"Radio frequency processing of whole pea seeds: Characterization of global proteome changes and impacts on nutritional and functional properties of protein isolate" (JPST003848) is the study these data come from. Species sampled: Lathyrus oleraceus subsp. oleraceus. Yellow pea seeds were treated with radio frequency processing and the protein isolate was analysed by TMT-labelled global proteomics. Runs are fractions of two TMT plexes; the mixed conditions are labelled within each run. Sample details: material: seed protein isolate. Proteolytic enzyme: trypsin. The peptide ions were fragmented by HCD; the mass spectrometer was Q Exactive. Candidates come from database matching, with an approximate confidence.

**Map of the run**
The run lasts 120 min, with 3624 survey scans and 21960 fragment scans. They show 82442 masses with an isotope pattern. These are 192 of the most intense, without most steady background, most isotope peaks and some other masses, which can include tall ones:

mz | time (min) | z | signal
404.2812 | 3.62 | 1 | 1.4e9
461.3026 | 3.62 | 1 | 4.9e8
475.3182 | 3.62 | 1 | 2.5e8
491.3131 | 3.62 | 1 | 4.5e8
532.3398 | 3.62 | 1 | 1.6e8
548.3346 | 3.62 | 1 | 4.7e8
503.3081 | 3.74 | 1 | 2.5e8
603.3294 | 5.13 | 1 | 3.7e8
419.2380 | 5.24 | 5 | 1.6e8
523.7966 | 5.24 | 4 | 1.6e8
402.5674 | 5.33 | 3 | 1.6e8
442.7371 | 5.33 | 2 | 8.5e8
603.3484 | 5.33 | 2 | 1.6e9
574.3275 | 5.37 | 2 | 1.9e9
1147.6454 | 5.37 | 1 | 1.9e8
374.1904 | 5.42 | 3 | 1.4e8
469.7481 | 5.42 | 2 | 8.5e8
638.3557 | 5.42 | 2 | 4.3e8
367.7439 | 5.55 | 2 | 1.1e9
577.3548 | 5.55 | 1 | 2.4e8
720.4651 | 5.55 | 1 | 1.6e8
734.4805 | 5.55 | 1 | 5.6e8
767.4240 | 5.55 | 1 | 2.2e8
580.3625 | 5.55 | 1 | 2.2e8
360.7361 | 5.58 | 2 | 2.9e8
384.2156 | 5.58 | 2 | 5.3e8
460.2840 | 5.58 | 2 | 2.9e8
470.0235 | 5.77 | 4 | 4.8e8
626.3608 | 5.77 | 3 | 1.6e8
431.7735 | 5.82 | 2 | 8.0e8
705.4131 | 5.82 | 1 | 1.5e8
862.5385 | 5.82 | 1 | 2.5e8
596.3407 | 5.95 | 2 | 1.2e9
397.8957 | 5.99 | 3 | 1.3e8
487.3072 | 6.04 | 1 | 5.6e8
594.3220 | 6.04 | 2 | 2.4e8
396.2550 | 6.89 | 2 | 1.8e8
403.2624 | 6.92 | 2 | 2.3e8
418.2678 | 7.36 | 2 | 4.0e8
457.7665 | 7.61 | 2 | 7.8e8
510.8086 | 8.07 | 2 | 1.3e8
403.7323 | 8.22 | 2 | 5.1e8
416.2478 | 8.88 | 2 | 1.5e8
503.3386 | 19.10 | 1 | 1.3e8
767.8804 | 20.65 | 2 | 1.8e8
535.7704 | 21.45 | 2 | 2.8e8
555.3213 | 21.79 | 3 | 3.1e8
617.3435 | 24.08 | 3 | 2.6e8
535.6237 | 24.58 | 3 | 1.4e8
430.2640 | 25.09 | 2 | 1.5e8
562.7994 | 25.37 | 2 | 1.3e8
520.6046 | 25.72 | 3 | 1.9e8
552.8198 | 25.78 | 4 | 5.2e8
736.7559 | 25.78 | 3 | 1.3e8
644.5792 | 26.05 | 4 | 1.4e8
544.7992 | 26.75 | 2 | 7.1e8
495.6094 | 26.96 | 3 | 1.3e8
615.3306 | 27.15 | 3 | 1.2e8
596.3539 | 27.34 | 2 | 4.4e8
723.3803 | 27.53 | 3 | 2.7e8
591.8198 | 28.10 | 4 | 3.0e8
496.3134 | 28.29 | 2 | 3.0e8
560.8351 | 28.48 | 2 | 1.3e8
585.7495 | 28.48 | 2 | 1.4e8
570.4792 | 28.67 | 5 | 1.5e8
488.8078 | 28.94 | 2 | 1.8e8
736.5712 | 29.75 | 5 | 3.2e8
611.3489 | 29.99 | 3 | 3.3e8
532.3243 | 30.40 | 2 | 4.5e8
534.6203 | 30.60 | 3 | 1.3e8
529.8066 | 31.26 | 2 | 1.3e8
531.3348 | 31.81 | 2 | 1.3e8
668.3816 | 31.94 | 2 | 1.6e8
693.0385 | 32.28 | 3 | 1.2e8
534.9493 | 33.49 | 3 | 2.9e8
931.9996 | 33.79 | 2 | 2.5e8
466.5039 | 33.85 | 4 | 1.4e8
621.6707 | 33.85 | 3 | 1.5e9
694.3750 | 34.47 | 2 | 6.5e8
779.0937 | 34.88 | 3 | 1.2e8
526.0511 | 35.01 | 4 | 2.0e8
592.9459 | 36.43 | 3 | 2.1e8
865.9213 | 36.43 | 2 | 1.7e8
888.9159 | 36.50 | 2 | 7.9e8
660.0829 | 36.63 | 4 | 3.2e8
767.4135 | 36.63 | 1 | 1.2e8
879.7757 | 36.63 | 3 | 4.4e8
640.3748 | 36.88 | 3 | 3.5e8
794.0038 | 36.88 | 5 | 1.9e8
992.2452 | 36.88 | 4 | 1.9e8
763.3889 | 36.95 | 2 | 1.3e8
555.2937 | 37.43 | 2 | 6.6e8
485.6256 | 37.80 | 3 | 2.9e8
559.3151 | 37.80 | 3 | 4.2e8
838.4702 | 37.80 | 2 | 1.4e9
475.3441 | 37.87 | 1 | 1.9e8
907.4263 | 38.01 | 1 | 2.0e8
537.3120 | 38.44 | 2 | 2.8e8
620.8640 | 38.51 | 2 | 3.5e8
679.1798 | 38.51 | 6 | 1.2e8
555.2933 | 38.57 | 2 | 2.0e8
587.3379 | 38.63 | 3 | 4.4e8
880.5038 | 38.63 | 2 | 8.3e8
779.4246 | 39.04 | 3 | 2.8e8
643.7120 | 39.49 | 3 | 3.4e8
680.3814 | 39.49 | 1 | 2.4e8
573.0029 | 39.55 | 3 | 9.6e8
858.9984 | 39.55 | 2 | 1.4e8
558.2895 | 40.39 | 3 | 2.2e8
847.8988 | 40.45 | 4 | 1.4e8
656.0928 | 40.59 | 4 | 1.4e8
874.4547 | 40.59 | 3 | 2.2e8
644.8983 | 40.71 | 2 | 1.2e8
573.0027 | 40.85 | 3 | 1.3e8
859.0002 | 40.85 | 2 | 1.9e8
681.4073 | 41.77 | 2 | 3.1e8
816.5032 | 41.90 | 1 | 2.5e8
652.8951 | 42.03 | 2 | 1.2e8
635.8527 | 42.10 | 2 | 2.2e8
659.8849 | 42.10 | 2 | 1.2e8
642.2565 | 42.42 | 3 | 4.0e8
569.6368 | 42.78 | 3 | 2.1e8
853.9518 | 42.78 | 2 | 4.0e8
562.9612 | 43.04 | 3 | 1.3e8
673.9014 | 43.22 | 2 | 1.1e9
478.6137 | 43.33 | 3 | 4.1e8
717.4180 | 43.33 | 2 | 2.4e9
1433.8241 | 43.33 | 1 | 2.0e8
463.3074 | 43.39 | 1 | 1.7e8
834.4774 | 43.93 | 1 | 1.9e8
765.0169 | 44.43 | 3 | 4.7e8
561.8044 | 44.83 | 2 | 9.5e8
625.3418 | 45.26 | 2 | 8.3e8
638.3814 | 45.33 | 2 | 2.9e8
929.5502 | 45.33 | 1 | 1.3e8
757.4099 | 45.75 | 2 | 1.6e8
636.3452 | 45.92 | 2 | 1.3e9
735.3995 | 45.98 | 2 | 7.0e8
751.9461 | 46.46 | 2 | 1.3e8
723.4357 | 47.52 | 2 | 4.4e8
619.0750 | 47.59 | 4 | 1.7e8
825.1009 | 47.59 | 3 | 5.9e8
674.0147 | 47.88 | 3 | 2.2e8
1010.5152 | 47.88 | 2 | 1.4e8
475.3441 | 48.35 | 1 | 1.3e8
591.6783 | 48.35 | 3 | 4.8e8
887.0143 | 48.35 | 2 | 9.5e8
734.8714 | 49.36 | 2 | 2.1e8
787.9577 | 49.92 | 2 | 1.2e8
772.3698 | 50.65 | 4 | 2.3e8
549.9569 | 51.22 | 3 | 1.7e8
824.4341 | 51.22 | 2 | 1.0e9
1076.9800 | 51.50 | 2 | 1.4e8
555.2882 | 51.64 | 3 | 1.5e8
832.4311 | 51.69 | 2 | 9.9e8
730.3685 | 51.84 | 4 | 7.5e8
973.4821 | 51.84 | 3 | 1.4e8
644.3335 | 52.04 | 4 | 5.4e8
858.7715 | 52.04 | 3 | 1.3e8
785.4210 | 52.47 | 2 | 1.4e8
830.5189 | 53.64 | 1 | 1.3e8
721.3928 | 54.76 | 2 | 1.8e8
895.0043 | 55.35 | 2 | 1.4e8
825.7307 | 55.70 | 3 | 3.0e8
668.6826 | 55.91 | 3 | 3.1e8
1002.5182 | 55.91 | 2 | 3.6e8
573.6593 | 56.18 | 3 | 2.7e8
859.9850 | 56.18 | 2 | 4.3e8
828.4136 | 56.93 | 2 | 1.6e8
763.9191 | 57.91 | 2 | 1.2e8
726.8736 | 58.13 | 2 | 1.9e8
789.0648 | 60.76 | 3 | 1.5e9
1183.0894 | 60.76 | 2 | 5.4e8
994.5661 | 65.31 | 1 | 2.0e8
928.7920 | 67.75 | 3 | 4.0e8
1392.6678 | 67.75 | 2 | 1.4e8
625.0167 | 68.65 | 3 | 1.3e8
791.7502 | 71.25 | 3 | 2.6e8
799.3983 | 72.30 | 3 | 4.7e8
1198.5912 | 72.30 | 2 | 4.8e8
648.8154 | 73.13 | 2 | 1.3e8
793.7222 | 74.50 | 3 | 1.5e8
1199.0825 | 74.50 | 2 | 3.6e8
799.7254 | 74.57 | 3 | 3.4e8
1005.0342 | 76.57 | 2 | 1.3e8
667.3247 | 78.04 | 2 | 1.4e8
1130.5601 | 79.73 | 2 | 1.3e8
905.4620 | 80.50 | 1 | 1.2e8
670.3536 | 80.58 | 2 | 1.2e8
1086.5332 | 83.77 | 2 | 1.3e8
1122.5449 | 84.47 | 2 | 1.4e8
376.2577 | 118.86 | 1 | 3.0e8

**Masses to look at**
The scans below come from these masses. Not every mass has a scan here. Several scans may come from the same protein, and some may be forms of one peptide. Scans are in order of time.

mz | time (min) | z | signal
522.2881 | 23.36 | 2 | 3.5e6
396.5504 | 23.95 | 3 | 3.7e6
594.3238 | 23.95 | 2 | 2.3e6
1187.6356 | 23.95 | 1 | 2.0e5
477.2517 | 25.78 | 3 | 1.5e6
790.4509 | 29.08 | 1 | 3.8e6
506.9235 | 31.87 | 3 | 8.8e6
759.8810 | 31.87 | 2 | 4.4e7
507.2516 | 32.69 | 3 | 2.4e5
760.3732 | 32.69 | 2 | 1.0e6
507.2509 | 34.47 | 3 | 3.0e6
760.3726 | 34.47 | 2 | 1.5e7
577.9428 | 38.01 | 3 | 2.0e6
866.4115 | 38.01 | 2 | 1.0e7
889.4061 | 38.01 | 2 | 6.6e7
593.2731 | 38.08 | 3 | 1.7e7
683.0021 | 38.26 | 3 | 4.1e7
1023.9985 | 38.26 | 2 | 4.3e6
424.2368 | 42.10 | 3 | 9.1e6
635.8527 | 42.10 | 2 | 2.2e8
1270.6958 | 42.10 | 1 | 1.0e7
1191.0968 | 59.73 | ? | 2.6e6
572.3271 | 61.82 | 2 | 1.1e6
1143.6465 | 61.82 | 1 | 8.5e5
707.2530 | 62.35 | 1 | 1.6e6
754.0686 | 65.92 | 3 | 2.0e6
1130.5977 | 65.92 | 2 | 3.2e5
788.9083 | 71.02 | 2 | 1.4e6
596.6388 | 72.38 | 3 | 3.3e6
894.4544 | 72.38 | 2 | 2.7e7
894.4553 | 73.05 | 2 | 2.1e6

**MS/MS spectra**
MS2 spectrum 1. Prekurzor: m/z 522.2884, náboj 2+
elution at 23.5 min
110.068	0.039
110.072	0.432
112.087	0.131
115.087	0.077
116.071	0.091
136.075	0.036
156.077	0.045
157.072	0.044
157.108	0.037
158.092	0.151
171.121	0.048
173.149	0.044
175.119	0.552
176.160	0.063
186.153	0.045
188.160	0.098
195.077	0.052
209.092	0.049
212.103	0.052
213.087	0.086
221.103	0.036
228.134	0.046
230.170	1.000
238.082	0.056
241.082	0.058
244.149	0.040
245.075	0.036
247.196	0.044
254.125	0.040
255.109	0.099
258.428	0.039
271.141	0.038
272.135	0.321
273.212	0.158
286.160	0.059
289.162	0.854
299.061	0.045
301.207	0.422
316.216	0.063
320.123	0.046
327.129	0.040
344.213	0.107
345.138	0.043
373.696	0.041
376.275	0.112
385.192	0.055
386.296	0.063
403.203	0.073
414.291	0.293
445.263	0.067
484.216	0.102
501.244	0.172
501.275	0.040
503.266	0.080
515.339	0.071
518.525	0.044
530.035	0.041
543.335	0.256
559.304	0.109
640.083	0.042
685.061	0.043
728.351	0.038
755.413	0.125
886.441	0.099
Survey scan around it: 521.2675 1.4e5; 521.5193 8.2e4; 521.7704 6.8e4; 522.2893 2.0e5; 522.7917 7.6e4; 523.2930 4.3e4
Explained peaks: 112.087 = imm(R-NH3), 157.108 = y1-H2O, 158.092 = y1-NH3, 175.119 = y1, 213.087 = int. PD, 230.170 = cleaved tag, 272.135 = y2-NH3, 273.212 = a1, 289.162 = y2, 301.207 = b1, 327.129 = int. PDN, 386.296 = a2, 414.291 = b2, 484.216 = y4-NH3, 501.244 = y4, 515.339 = a3, 543.335 = b3, 755.413 = b5
Leading candidate: [+229.1629]-ALEPDNR
Conf.: 95%

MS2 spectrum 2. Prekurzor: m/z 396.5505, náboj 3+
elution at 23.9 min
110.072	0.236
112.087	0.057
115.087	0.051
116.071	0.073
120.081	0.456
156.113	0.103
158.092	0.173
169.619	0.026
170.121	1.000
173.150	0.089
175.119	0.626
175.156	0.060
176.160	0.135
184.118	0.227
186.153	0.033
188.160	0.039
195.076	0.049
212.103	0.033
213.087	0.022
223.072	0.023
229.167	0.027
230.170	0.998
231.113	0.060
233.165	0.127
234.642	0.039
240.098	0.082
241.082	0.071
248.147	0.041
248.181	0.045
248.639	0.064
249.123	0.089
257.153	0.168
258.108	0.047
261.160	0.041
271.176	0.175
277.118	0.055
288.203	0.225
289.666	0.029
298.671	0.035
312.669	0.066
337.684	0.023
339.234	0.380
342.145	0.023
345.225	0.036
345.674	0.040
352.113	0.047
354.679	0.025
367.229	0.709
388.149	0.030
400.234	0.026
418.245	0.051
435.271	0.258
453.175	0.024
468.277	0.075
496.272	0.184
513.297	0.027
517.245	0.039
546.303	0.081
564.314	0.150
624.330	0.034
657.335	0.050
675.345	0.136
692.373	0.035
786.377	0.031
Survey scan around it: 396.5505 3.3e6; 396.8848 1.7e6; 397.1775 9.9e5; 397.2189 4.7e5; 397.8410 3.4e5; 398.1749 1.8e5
Explained peaks: 110.072 = imm(H), 112.087 = imm(R-NH3), 120.081 = imm(F), 158.092 = y1-NH3, 175.119 = y1, 184.118 = b1++, 230.170 = cleaved tag, 233.165 = int. FL-CO, 240.098 = int. EQ-H2O, 248.639 = b2++, 249.123 = int. EF-CO, 258.108 = int. EQ, 261.160 = int. FL, 271.176 = y2-NH3, 277.118 = int. EF, 288.203 = y2, 312.669 = b3++, 337.684 = y5-H2O++, 339.234 = a1, 367.229 = b1, 418.245 = y3-NH3, 435.271 = y3, 468.277 = a2, 496.272 = b2, 546.303 = y4-H2O, 564.314 = y4, 624.330 = b3, 675.345 = y5-NH3, 692.373 = y5
Leading candidate: [+229.1629]-HEQEFLR
Conf.: 99%

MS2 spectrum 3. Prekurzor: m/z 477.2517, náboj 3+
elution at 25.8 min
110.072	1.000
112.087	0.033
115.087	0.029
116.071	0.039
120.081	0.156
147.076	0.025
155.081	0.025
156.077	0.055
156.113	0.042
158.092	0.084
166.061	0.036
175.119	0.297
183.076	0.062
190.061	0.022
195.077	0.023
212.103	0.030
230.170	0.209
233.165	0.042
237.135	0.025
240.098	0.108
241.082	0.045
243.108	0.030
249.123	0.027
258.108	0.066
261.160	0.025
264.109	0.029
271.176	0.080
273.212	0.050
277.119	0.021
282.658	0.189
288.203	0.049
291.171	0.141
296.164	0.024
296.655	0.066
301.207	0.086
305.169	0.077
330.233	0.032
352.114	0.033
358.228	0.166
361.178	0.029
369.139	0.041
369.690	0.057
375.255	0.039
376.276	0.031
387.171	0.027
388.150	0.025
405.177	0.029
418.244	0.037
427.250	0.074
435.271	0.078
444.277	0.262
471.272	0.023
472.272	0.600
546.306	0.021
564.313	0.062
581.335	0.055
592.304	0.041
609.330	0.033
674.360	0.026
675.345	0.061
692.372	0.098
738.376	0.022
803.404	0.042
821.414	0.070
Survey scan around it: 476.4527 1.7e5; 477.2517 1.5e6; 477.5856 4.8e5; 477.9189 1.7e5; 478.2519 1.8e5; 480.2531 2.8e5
Compared with scan 2, this peptide measures about 242.10 Da heavier. Shared peaks include scan 2's y1, y2, y3, y4 and y5. Moved by the same mass, divided by the ion's charge: scan 2's b1 to 609.330 (b4 here), b1++ to 305.169 (b4++ here), b2 to 738.376 (b5 here), b2++ to 369.690 (b5++ here).
Explained peaks: 110.072 = imm(H), 112.087 = imm(R-NH3), 120.081 = imm(F), 158.092 = y1-NH3, 175.119 = y1, 230.170 = cleaved tag, 233.165 = int. FL-CO, 240.098 = int. EQ-H2O, 249.123 = int. EF-CO, 258.108 = int. EQ, 261.160 = int. FL, 271.176 = y2-NH3, 273.212 = a1, 277.119 = int. EF, 282.658 = y4++, 288.203 = y2, 296.164 = b4-H2O++, 296.655 = b4-NH3++, 301.207 = b1, 305.169 = b4++, 330.233 = a2, 358.228 = b2, 361.178 = b5-NH3++, 369.690 = b5++, 405.177 = int. QEF, 418.244 = y3-NH3, 435.271 = y3, 444.277 = a3, 472.272 = b3, 546.306 = y4-H2O, 564.313 = y4, 581.335 = a4, 592.304 = b4-NH3, 609.330 = b4, 674.360 = y5-H2O, 675.345 = y5-NH3, 692.372 = y5, 738.376 = b5, 803.404 = y6-H2O, 821.414 = y6
Leading candidate: [+229.1629]-AGNHEQEFLR
Conf.: 99%

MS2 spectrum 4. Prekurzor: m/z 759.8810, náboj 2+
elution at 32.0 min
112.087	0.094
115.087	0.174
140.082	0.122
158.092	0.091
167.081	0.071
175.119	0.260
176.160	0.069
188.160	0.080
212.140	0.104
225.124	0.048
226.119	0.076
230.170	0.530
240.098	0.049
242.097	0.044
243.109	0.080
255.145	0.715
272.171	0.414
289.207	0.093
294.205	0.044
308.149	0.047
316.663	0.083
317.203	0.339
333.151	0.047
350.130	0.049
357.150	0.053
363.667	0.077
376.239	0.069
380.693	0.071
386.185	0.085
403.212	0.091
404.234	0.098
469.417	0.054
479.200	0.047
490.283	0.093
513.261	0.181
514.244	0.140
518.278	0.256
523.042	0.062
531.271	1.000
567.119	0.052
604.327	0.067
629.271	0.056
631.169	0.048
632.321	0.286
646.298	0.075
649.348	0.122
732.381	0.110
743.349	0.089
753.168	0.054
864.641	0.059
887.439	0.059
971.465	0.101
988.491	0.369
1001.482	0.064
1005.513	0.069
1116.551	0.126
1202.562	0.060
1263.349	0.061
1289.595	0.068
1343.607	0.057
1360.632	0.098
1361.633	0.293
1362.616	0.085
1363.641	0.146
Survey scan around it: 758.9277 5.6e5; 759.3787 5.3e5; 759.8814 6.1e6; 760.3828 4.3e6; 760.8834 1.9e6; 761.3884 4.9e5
Explained peaks: 112.087 = imm(R-NH3), 158.092 = y1-NH3, 175.119 = y1, 230.170 = cleaved tag, 243.109 = int. NQ, 255.145 = y2-NH3, 272.171 = y2, 289.207 = a1, 317.203 = b1, 357.150 = int. NNQ, 376.239 = a2, 386.185 = y3-NH3, 403.212 = y3, 404.234 = b2, 490.283 = a3, 513.261 = y4-H2O, 514.244 = y4-NH3, 518.278 = b3, 531.271 = y4, 604.327 = a4, 629.271 = y5-NH3, 632.321 = b4, 646.298 = y5, 743.349 = b5-NH3, 887.439 = y7, 971.465 = b7-NH3, 988.491 = b7, 1001.482 = y8, 1116.551 = b8, 1202.562 = y10
Leading candidate: [+229.1629]-SSNNQLDQMPR
Conf.: 99%

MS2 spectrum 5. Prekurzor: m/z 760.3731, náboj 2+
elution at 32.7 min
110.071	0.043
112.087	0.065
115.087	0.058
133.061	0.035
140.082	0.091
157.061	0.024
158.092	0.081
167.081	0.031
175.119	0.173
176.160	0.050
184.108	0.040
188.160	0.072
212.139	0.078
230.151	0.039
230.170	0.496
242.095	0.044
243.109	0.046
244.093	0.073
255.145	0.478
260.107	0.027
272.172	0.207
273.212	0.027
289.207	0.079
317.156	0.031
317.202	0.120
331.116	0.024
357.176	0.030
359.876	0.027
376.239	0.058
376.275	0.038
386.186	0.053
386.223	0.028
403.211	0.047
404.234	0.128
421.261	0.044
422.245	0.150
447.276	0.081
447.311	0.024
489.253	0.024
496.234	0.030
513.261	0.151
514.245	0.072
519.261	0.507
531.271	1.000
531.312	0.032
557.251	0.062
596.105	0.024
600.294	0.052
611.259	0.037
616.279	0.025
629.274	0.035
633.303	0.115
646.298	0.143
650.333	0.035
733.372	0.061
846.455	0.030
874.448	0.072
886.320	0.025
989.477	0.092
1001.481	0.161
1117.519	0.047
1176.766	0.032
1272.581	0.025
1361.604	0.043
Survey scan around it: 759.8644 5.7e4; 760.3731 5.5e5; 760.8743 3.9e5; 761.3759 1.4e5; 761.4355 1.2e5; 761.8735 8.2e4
Against scan 4, this peptide measures about 0.98 Da heavier. Recurring here: that scan's b1, b2, y1, y2, y3, y4, y5 and y8. Shifted by that mass: scan 4's b3 to 519.261, b4 to 633.303, b7 to 989.477.
Explained peaks: 112.087 = imm(R-NH3), 158.092 = y1-NH3, 175.119 = y1, 230.170 = cleaved tag, 243.109 = int. NQ, 244.093 = int. DQ, 255.145 = y2-NH3, 260.107 = int. QM, 272.172 = y2, 289.207 = a1, 317.202 = b1, 357.176 = int. QLD, 376.239 = a2, 386.186 = y3-NH3, 386.223 = b2-H2O, 403.211 = y3, 404.234 = b2, 513.261 = y4-H2O, 514.245 = y4-NH3, 519.261 = b3, 531.271 = y4, 616.279 = b4-NH3, 629.274 = y5-NH3, 633.303 = b4, 646.298 = y5, 846.455 = a6, 874.448 = b6, 989.477 = b7, 1001.481 = y8
Leading candidate: [+229.1629]-SSN[+0.9840]NQLDQMPR
Conf.: 99%

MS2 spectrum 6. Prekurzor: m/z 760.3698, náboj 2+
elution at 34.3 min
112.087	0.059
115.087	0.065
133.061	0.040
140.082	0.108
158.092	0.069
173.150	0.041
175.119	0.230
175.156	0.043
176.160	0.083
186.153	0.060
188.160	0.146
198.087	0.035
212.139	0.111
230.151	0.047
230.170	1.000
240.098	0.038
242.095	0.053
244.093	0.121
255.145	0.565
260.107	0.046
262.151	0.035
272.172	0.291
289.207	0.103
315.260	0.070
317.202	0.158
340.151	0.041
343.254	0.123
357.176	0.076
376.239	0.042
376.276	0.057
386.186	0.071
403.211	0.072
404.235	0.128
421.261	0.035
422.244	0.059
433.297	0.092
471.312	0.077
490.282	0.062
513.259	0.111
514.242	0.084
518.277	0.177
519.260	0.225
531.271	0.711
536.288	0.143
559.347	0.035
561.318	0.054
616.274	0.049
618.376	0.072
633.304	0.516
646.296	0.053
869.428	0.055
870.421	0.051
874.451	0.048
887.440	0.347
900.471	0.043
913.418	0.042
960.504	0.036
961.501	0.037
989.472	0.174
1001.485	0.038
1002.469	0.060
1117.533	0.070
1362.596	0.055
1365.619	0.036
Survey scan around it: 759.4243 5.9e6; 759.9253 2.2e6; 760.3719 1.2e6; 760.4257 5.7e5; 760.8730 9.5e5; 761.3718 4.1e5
Same precursor as scan 5, but 2 min later. A modification may sit on another residue here, which would move the fragments between the two sites. The peaks in common include that scan's b4, b6, b7, y1, y2, y3, y4 and y5.
Explained peaks: 112.087 = imm(R-NH3), 158.092 = y1-NH3, 175.119 = y1, 230.170 = cleaved tag, 244.093 = int. N[+0.9840]Q, 255.145 = y2-NH3, 260.107 = int. QM, 272.172 = y2, 289.207 = a1, 317.202 = b1, 357.176 = int. N[+0.9840]QL, 376.239 = a2, 386.186 = y3-NH3, 403.211 = y3, 404.235 = b2, 490.282 = a3, 513.259 = y4-H2O, 514.242 = y4-NH3, 518.277 = b3, 531.271 = y4, 616.274 = b4-NH3, 633.304 = b4, 646.296 = y5, 869.428 = y7-H2O, 870.421 = y7-NH3, 874.451 = b6, 887.440 = y7, 989.472 = b7, 1002.469 = y8, 1117.533 = b8
Leading candidate: [+229.1629]-SSNN[+0.9840]QLDQMPR
Conf.: 95%

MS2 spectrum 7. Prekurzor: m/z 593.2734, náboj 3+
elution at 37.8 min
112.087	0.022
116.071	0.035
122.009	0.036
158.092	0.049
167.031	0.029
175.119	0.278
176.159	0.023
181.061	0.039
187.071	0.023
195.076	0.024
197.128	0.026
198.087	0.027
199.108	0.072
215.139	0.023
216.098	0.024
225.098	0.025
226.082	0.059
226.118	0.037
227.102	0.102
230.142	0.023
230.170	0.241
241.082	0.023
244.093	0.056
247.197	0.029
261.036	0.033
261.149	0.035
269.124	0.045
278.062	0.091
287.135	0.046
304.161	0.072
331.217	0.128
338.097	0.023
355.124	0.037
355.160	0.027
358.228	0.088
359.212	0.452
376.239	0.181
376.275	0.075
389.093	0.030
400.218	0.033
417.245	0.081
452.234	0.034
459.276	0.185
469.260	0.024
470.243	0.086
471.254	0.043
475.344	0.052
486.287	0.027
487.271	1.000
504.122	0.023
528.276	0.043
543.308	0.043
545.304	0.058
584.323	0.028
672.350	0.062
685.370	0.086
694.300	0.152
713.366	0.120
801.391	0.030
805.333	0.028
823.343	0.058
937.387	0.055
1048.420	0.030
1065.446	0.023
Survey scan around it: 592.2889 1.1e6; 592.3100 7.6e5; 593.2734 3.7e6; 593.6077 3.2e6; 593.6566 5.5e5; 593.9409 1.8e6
Explained peaks: 112.087 = imm(R-NH3), 158.092 = y1-NH3, 175.119 = y1, 199.108 = int. PE-CO, 216.098 = int. NE-CO, 226.082 = int. NE-H2O, 226.118 = int. QP, 227.102 = int. PE, 230.170 = cleaved tag, 244.093 = int. NE, 278.062 = int. C[+45.9877]Q, 287.135 = y2-NH3, 304.161 = y2, 331.217 = a1, 355.160 = int. QPE, 359.212 = b1, 400.218 = y3-NH3, 417.245 = y3, 459.276 = a2, 469.260 = b2-H2O, 470.243 = b2-NH3, 487.271 = b2, 528.276 = y4-NH3, 545.304 = y4, 584.323 = b3, 685.370 = a4, 694.300 = y5, 713.366 = b4, 805.333 = y6-H2O, 823.343 = y6, 937.387 = y7, 1048.420 = y8-NH3, 1065.446 = y8
Leading candidate: [+229.1629]-EQPEQNEC[+45.9877]QLER
Conf.: 90%

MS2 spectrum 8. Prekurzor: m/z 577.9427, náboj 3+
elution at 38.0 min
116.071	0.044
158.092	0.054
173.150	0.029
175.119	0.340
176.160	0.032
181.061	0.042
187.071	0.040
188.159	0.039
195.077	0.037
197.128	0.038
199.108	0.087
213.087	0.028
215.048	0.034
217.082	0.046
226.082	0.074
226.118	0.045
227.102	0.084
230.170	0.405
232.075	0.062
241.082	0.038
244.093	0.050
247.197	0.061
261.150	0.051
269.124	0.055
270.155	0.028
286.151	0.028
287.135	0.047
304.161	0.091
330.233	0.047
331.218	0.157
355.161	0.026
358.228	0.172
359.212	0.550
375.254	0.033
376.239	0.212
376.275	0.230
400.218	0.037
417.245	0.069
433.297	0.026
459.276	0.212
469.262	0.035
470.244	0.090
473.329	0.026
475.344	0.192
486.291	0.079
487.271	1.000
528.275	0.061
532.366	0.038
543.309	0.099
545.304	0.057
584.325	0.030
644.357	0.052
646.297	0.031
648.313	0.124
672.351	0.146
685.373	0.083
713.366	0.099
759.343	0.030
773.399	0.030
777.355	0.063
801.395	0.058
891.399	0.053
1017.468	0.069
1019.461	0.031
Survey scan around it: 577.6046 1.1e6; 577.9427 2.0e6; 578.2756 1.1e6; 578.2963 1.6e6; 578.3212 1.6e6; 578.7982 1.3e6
Against scan 7, the neutral mass is about 45.99 Da lighter. Shared peaks include scan 7's b1, b2, b3, b4, y1, y2, y3 and y4. Shifted by that mass: that scan's y5 to 648.313, y6 to 777.355, y7 to 891.399, y8 to 1019.461.
Explained peaks: 158.092 = y1-NH3, 175.119 = y1, 199.108 = int. PE-CO, 226.082 = int. NE-H2O, 226.118 = int. QP, 227.102 = int. PE, 230.170 = cleaved tag, 232.075 = int. CQ, 244.093 = int. NE, 286.151 = y2-H2O, 287.135 = y2-NH3, 304.161 = y2, 331.218 = a1, 355.161 = int. QPE, 359.212 = b1, 400.218 = y3-NH3, 417.245 = y3, 459.276 = a2, 469.262 = b2-H2O, 470.244 = b2-NH3, 487.271 = b2, 528.275 = y4-NH3, 545.304 = y4, 584.325 = b3, 648.313 = y5, 685.373 = a4, 713.366 = b4, 759.343 = y6-H2O, 777.355 = y6, 891.399 = y7, 1019.461 = y8
Leading candidate: [+229.1629]-EQPEQNECQLER
Conf.: 90%

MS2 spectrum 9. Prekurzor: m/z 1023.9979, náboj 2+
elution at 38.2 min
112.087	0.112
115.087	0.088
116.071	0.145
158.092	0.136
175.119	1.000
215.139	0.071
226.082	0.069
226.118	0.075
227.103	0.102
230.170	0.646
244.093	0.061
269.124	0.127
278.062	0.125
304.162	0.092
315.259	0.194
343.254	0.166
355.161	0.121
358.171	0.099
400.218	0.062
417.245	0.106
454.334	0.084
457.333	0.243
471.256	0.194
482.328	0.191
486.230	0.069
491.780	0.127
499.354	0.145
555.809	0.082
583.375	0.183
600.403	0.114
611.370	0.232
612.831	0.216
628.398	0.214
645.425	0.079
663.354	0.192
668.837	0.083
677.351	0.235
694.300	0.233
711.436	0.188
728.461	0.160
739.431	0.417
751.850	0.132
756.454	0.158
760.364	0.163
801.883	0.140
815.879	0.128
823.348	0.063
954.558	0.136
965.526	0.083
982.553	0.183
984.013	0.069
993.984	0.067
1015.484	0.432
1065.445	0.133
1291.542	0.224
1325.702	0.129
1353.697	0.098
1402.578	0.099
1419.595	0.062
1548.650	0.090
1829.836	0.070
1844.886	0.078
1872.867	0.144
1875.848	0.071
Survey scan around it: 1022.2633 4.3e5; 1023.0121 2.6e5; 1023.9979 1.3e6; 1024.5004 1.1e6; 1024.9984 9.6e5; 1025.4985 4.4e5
Compared with scan 7, the neutral mass is about 269.18 Da heavier. Shared peaks include that scan's y1, y2, y3, y5, y6 and y8. Moved by the same mass: scan 7's b1 to 628.398 (b3 here), b2 to 756.454 (b4 here), b4 to 982.553 (b6 here).
Explained peaks: 112.087 = imm(R-NH3), 158.092 = y1-NH3, 175.119 = y1, 226.082 = int. NE-H2O, 226.118 = int. QP, 227.103 = int. PE, 230.170 = cleaved tag, 244.093 = int. NE, 278.062 = int. C[+45.9877]Q, 304.162 = y2, 315.259 = a1, 343.254 = b1, 355.161 = int. EQP, 400.218 = y3-NH3, 417.245 = y3, 482.328 = b2-NH3, 499.354 = b2, 555.809 = b7++, 600.403 = a3, 611.370 = b3-NH3, 612.831 = b8++, 628.398 = b3, 668.837 = b9-NH3++, 677.351 = b9++, 694.300 = y5, 728.461 = a4, 739.431 = b4-NH3, 751.850 = b10++, 756.454 = b4, 815.879 = b11++, 823.348 = y6, 954.558 = a6, 965.526 = b6-NH3, 982.553 = b6, 1015.484 = precursor-NH3++, 1065.445 = y8, 1291.542 = y10, 1325.702 = a9, 1353.697 = b9, 1402.578 = y11-NH3, 1419.595 = y11, 1548.650 = y12, 1844.886 = a13, 1872.867 = b13
Leading candidate: [+229.1629]-LREQPEQNEC[+45.9877]QLER
Conf.: 90%

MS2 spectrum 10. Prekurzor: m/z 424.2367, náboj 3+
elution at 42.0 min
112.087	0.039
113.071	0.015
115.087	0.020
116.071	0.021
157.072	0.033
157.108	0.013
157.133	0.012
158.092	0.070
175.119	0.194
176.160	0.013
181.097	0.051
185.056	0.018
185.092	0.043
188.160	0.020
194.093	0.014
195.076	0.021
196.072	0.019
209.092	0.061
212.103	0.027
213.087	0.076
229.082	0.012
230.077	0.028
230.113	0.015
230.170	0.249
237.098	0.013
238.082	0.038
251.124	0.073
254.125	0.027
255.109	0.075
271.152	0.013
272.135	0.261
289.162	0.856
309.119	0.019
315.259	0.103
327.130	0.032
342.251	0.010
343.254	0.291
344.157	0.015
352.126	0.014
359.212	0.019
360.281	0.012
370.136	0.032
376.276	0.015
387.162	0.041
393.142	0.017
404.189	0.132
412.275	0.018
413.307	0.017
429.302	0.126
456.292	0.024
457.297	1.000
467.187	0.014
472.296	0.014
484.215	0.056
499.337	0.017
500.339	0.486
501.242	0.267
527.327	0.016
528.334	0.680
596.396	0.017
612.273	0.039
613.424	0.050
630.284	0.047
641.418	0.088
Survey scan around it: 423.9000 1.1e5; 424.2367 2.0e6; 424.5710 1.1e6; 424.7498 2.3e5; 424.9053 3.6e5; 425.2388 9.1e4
Relative to scan 1, the neutral mass is about 227.13 Da heavier. Recurring here: that scan's y1, y2 and y4. Shifted by that mass: that scan's b1 to 528.334 (b3 here), b2 to 641.418 (b4 here).
Explained peaks: 112.087 = imm(R-NH3), 157.108 = y1-H2O, 158.092 = y1-NH3, 175.119 = y1, 185.092 = int. PD-CO, 213.087 = int. PD, 230.077 = int. DN, 230.170 = cleaved tag, 251.124 = y4++, 271.152 = y2-H2O, 272.135 = y2-NH3, 289.162 = y2, 315.259 = a1, 327.130 = int. PDN, 343.254 = b1, 387.162 = y3-NH3, 404.189 = y3, 429.302 = a2, 457.297 = b2, 484.215 = y4-NH3, 500.339 = a3, 501.242 = y4, 528.334 = b3, 612.273 = y5-H2O, 613.424 = a4, 630.284 = y5, 641.418 = b4
Leading candidate: [+229.1629]-LNALEPDNR
Conf.: 99%

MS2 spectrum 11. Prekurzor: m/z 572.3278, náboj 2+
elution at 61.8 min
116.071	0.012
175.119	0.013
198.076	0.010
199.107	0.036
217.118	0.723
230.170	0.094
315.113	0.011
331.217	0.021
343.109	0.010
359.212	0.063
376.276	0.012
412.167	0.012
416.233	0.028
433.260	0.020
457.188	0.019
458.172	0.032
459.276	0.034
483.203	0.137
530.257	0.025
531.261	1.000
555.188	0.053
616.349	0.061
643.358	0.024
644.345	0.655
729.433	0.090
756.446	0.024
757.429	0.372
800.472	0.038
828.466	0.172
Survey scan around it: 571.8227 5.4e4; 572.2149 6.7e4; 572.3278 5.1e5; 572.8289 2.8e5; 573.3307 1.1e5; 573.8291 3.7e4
Explained peaks: 199.107 = y2-H2O, 217.118 = y2, 230.170 = cleaved tag, 331.217 = a1, 359.212 = b1, 416.233 = b2, 531.261 = b3, 616.349 = a4, 644.345 = b4, 729.433 = a5, 757.429 = b5, 800.472 = a6, 828.466 = b6
Leading candidate: [+229.1629]-EGDIIAVPT
Conf.: 99%

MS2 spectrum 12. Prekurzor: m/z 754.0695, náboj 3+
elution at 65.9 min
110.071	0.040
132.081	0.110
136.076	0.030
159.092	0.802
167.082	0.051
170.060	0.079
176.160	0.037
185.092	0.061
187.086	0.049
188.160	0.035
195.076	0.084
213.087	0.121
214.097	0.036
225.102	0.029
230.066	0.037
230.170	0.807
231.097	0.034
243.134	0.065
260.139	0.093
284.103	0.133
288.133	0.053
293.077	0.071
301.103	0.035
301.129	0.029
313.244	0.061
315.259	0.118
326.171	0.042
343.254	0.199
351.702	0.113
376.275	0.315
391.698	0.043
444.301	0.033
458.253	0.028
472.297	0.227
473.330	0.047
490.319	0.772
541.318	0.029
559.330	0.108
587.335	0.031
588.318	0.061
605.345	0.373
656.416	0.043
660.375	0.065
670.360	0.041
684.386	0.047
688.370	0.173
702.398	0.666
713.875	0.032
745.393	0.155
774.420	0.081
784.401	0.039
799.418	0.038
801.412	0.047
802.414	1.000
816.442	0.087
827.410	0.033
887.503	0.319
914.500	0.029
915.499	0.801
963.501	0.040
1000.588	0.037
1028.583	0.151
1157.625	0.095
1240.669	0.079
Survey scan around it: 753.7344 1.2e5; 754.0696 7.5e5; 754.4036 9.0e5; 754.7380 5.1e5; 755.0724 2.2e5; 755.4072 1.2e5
Explained peaks: 159.092 = imm(W), 185.092 = int. PN[+0.9840]-CO, 213.087 = int. PN[+0.9840], 230.170 = cleaved tag, 231.097 = int. ET, 243.134 = int. IE, 260.139 = int. TW-CO, 288.133 = int. TW, 301.129 = int. WN, 315.259 = a1, 343.254 = b1, 351.702 = y4++, 376.275 = y1, 444.301 = a2, 472.297 = b2, 490.319 = y2, 541.318 = b3-H2O, 559.330 = b3, 587.335 = y3-H2O, 588.318 = y3-NH3, 605.345 = y3, 660.375 = a4, 670.360 = b4-H2O, 684.386 = y4-H2O, 688.370 = b4, 702.398 = y4, 745.393 = b5, 774.420 = a6, 784.401 = b6-H2O, 799.418 = y5-NH3, 802.414 = b6, 816.442 = y5, 887.503 = a7, 915.499 = b7, 1000.588 = a8, 1028.583 = b8, 1157.625 = b9, 1240.669 = b10-H2O
Leading candidate: [+229.1629]-IESEGGLIETWNPN[+0.9840]NK[+229.1629]
Conf.: 99%

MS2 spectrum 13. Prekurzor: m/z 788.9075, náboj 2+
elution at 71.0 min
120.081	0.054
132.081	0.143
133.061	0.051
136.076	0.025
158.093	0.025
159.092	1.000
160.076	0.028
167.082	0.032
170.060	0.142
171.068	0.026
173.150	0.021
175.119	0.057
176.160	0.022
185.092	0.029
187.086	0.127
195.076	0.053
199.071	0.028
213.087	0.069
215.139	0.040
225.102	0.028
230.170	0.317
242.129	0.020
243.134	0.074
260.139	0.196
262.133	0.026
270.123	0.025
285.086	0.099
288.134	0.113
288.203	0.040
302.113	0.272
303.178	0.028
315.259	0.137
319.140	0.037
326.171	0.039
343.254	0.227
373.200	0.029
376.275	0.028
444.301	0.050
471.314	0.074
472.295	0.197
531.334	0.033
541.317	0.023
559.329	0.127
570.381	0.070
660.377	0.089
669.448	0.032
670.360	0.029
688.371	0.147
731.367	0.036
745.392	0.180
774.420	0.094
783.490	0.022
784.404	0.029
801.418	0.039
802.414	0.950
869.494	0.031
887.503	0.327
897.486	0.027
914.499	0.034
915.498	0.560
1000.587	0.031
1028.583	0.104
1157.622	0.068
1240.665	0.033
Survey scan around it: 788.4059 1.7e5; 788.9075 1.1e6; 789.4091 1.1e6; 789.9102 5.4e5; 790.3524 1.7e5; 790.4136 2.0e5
Compared with scan 12, the neutral mass is about 683.39 Da lighter. Recurring here: scan 12's b2, b3, b4, b5, b6, b7, b8 and b9. Shifted by that mass: scan 12's y5 to 133.061 (y1 here).
Explained peaks: 133.061 = y1, 159.092 = imm(W), 215.139 = int. IE-CO, 230.170 = cleaved tag, 243.134 = int. IE, 260.139 = int. TW-CO, 270.123 = int. TW-H2O, 288.134 = int. TW, 302.113 = y2-NH3, 315.259 = a1, 319.140 = y2, 343.254 = b1, 444.301 = a2, 472.295 = b2, 531.334 = a3, 541.317 = b3-H2O, 559.329 = b3, 660.377 = a4, 670.360 = b4-H2O, 688.371 = b4, 745.392 = b5, 774.420 = a6, 784.404 = b6-H2O, 802.414 = b6, 887.503 = a7, 897.486 = b7-H2O, 915.498 = b7, 1000.587 = a8, 1028.583 = b8, 1157.622 = b9, 1240.665 = b10-H2O
Leading candidate: [+229.1629]-IESEGGLIETWN
Conf.: 99%

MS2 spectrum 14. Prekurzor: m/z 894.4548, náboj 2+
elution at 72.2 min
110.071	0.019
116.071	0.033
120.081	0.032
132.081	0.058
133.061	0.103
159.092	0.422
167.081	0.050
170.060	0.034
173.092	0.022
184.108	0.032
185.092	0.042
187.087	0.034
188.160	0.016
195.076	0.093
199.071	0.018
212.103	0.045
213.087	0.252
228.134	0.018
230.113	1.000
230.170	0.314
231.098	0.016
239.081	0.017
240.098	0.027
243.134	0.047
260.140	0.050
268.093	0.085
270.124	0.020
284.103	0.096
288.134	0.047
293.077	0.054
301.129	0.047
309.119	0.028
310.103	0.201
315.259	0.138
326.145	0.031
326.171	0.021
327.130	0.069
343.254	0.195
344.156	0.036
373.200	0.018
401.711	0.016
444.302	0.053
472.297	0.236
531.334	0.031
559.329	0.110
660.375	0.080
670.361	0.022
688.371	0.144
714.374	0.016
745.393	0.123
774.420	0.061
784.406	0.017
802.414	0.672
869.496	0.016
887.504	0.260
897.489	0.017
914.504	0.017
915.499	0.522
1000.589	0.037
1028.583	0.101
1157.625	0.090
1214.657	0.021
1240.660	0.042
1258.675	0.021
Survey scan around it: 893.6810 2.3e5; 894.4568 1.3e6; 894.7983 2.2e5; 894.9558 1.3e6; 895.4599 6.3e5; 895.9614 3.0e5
Compared with scan 13, the neutral mass is about 211.09 Da heavier. Shared peaks include that scan's b3, b4, b5, b6, b7, b8, b9 and y1.
Explained peaks: 133.061 = y1, 159.092 = imm(W), 212.103 = y2-H2O, 213.087 = y2-NH3, 228.134 = int. GGL, 230.113 = y2, 230.170 = cleaved tag, 231.098 = int. ET, 243.134 = int. IE, 260.140 = int. TW-CO, 270.124 = int. TW-H2O, 288.134 = int. TW, 301.129 = int. WN, 315.259 = a1, 326.145 = y3-H2O, 327.130 = y3-NH3, 343.254 = b1, 344.156 = y3, 444.302 = a2, 472.297 = b2, 531.334 = a3, 559.329 = b3, 660.375 = a4, 670.361 = b4-H2O, 688.371 = b4, 745.393 = b5, 774.420 = a6, 784.406 = b6-H2O, 802.414 = b6, 887.504 = a7, 897.489 = b7-H2O, 915.499 = b7, 1000.589 = a8, 1028.583 = b8, 1157.625 = b9, 1240.660 = b10-H2O, 1258.675 = b10
Leading candidate: [+229.1629]-IESEGGLIETWNPN
Conf.: 99%

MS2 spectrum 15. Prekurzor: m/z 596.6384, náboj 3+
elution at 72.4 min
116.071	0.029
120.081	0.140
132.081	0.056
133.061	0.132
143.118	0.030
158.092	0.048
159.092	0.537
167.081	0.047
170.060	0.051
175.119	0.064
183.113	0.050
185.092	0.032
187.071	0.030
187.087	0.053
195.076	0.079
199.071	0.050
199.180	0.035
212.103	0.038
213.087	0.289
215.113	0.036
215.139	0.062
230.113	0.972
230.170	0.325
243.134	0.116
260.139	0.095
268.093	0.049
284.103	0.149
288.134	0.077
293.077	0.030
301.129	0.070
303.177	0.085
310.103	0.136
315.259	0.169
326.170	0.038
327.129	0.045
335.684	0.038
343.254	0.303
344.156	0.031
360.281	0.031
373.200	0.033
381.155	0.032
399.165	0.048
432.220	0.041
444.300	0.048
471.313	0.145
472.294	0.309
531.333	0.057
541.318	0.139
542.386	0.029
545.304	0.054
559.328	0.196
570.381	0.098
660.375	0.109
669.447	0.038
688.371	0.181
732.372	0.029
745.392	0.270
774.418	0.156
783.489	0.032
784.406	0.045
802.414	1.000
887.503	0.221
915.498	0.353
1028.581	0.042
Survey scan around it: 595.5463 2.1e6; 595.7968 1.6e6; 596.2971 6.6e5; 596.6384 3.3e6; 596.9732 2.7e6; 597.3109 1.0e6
Same neutral mass as scan 14, at another charge and at about the same time. Shared peaks include scan 14's b4, b5, b6, b7, b8, y1, y2 and y3.
Explained peaks: 133.061 = y1, 159.092 = imm(W), 187.071 = int. EG, 212.103 = y2-H2O, 213.087 = y2-NH3, 215.139 = int. IE-CO, 230.113 = y2, 230.170 = cleaved tag, 243.134 = int. IE, 260.139 = int. TW-CO, 288.134 = int. TW, 301.129 = int. WN, 315.259 = a1, 327.129 = y3-NH3, 343.254 = b1, 344.156 = y3, 444.300 = a2, 472.294 = b2, 531.333 = a3, 541.318 = b3-H2O, 559.328 = b3, 660.375 = a4, 688.371 = b4, 745.392 = b5, 774.418 = a6, 784.406 = b6-H2O, 802.414 = b6, 887.503 = a7, 915.498 = b7, 1028.581 = b8
Leading candidate: [+229.1629]-IESEGGLIETWNPN
Conf.: 99%

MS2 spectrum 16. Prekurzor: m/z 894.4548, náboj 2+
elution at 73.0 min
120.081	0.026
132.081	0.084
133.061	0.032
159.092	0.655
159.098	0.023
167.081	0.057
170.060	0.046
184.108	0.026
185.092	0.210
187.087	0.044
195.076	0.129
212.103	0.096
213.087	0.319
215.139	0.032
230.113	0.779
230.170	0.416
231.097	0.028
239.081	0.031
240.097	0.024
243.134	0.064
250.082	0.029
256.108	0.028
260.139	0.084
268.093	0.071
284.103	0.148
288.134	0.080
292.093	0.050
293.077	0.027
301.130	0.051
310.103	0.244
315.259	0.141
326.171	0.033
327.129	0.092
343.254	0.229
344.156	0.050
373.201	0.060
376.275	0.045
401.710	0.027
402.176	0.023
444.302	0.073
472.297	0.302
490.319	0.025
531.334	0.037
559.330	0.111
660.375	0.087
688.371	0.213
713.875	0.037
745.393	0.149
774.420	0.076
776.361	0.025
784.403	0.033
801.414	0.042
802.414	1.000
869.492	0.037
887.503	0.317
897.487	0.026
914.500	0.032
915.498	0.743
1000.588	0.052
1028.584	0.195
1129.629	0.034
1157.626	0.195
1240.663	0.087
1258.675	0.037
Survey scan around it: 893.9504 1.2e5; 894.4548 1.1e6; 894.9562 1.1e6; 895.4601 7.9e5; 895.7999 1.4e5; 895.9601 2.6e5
Same precursor as scan 14. Recurring here: scan 14's b6, b7, b8, b9, b10, y1, y2 and y3.
Explained peaks: 133.061 = y1, 159.092 = imm(W), 212.103 = y2-H2O, 213.087 = y2-NH3, 215.139 = int. IE-CO, 230.113 = y2, 230.170 = cleaved tag, 231.097 = int. ET, 243.134 = int. IE, 260.139 = int. TW-CO, 288.134 = int. TW, 301.130 = int. WN, 315.259 = a1, 327.129 = y3-NH3, 343.254 = b1, 344.156 = y3, 402.176 = int. TWN, 444.302 = a2, 472.297 = b2, 531.334 = a3, 559.330 = b3, 660.375 = a4, 688.371 = b4, 745.393 = b5, 774.420 = a6, 784.403 = b6-H2O, 802.414 = b6, 887.503 = a7, 897.487 = b7-H2O, 915.498 = b7, 1000.588 = a8, 1028.584 = b8, 1129.629 = a9, 1157.626 = b9, 1240.663 = b10-H2O, 1258.675 = b10
Leading candidate: [+229.1629]-IESEGGLIETWNPN
Conf.: 99%

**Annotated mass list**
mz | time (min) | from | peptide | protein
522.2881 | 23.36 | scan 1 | [+229.1629]-ALEPDNR | LEGA2 (or a close relative)
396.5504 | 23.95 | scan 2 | [+229.1629]-HEQEFLR | LEGA2
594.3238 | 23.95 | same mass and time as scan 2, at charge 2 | [+229.1629]-HEQEFLR | LEGA2
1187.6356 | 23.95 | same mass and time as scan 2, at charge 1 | [+229.1629]-HEQEFLR | LEGA2
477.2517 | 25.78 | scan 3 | [+229.1629]-AGNHEQEFLR | LEGA2
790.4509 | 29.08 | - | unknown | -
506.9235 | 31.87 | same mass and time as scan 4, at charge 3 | [+229.1629]-SSNNQLDQMPR | LEGA2 (or a close relative)
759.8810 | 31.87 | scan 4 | [+229.1629]-SSNNQLDQMPR | LEGA2 (or a close relative)
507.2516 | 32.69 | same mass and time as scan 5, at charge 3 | [+229.1629]-SSN[+0.9840]NQLDQMPR | LEGA2 (or a close relative)
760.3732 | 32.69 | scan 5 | [+229.1629]-SSN[+0.9840]NQLDQMPR | LEGA2 (or a close relative)
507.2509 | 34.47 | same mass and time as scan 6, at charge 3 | [+229.1629]-SSNN[+0.9840]QLDQMPR | LEGA2 (or a close relative)
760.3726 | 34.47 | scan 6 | [+229.1629]-SSNN[+0.9840]QLDQMPR | LEGA2 (or a close relative)
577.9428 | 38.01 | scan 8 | [+229.1629]-EQPEQNECQLER | LEGA2
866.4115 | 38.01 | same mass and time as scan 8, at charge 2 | [+229.1629]-EQPEQNECQLER | LEGA2
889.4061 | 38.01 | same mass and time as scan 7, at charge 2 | [+229.1629]-EQPEQNEC[+45.9877]QLER | LEGA2
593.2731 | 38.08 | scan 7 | [+229.1629]-EQPEQNEC[+45.9877]QLER | LEGA2
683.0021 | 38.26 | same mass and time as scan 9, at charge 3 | [+229.1629]-LREQPEQNEC[+45.9877]QLER | LEGA2
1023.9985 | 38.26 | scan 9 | [+229.1629]-LREQPEQNEC[+45.9877]QLER | LEGA2
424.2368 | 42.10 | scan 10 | [+229.1629]-LNALEPDNR | LEGA2
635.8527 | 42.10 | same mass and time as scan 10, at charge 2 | [+229.1629]-LNALEPDNR | LEGA2
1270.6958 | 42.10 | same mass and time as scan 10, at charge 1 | [+229.1629]-LNALEPDNR | LEGA2
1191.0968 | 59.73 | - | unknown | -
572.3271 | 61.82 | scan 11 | [+229.1629]-EGDIIAVPT | LEGA2 (or a close relative)
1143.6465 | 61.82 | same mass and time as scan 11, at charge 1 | [+229.1629]-EGDIIAVPT | LEGA2 (or a close relative)
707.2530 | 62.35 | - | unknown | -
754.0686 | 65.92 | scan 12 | [+229.1629]-IESEGGLIETWNPN[+0.9840]NK[+229.1629] | LEGA2 (or a close relative)
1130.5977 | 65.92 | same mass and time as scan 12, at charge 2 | [+229.1629]-IESEGGLIETWNPN[+0.9840]NK[+229.1629] | LEGA2 (or a close relative)
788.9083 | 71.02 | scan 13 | [+229.1629]-IESEGGLIETWN | LEGA2 (or a close relative)
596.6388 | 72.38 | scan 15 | [+229.1629]-IESEGGLIETWNPN | LEGA2 (or a close relative)
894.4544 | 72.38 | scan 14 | [+229.1629]-IESEGGLIETWNPN | LEGA2 (or a close relative)
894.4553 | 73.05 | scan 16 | [+229.1629]-IESEGGLIETWNPN | LEGA2 (or a close relative)

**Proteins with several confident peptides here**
- Scans 1, 2, 3, 4, 5, 6, 7, 8, 9, 10, 11, 12, 13, 14, 15 and 16: 11 peptides of Legumin A2 (LEGA2, P15838). These scans cover residues 23-61, 138-146, 170-180 and 185-194 of its 520 residues. 6 of the peptides could also come from a close relative.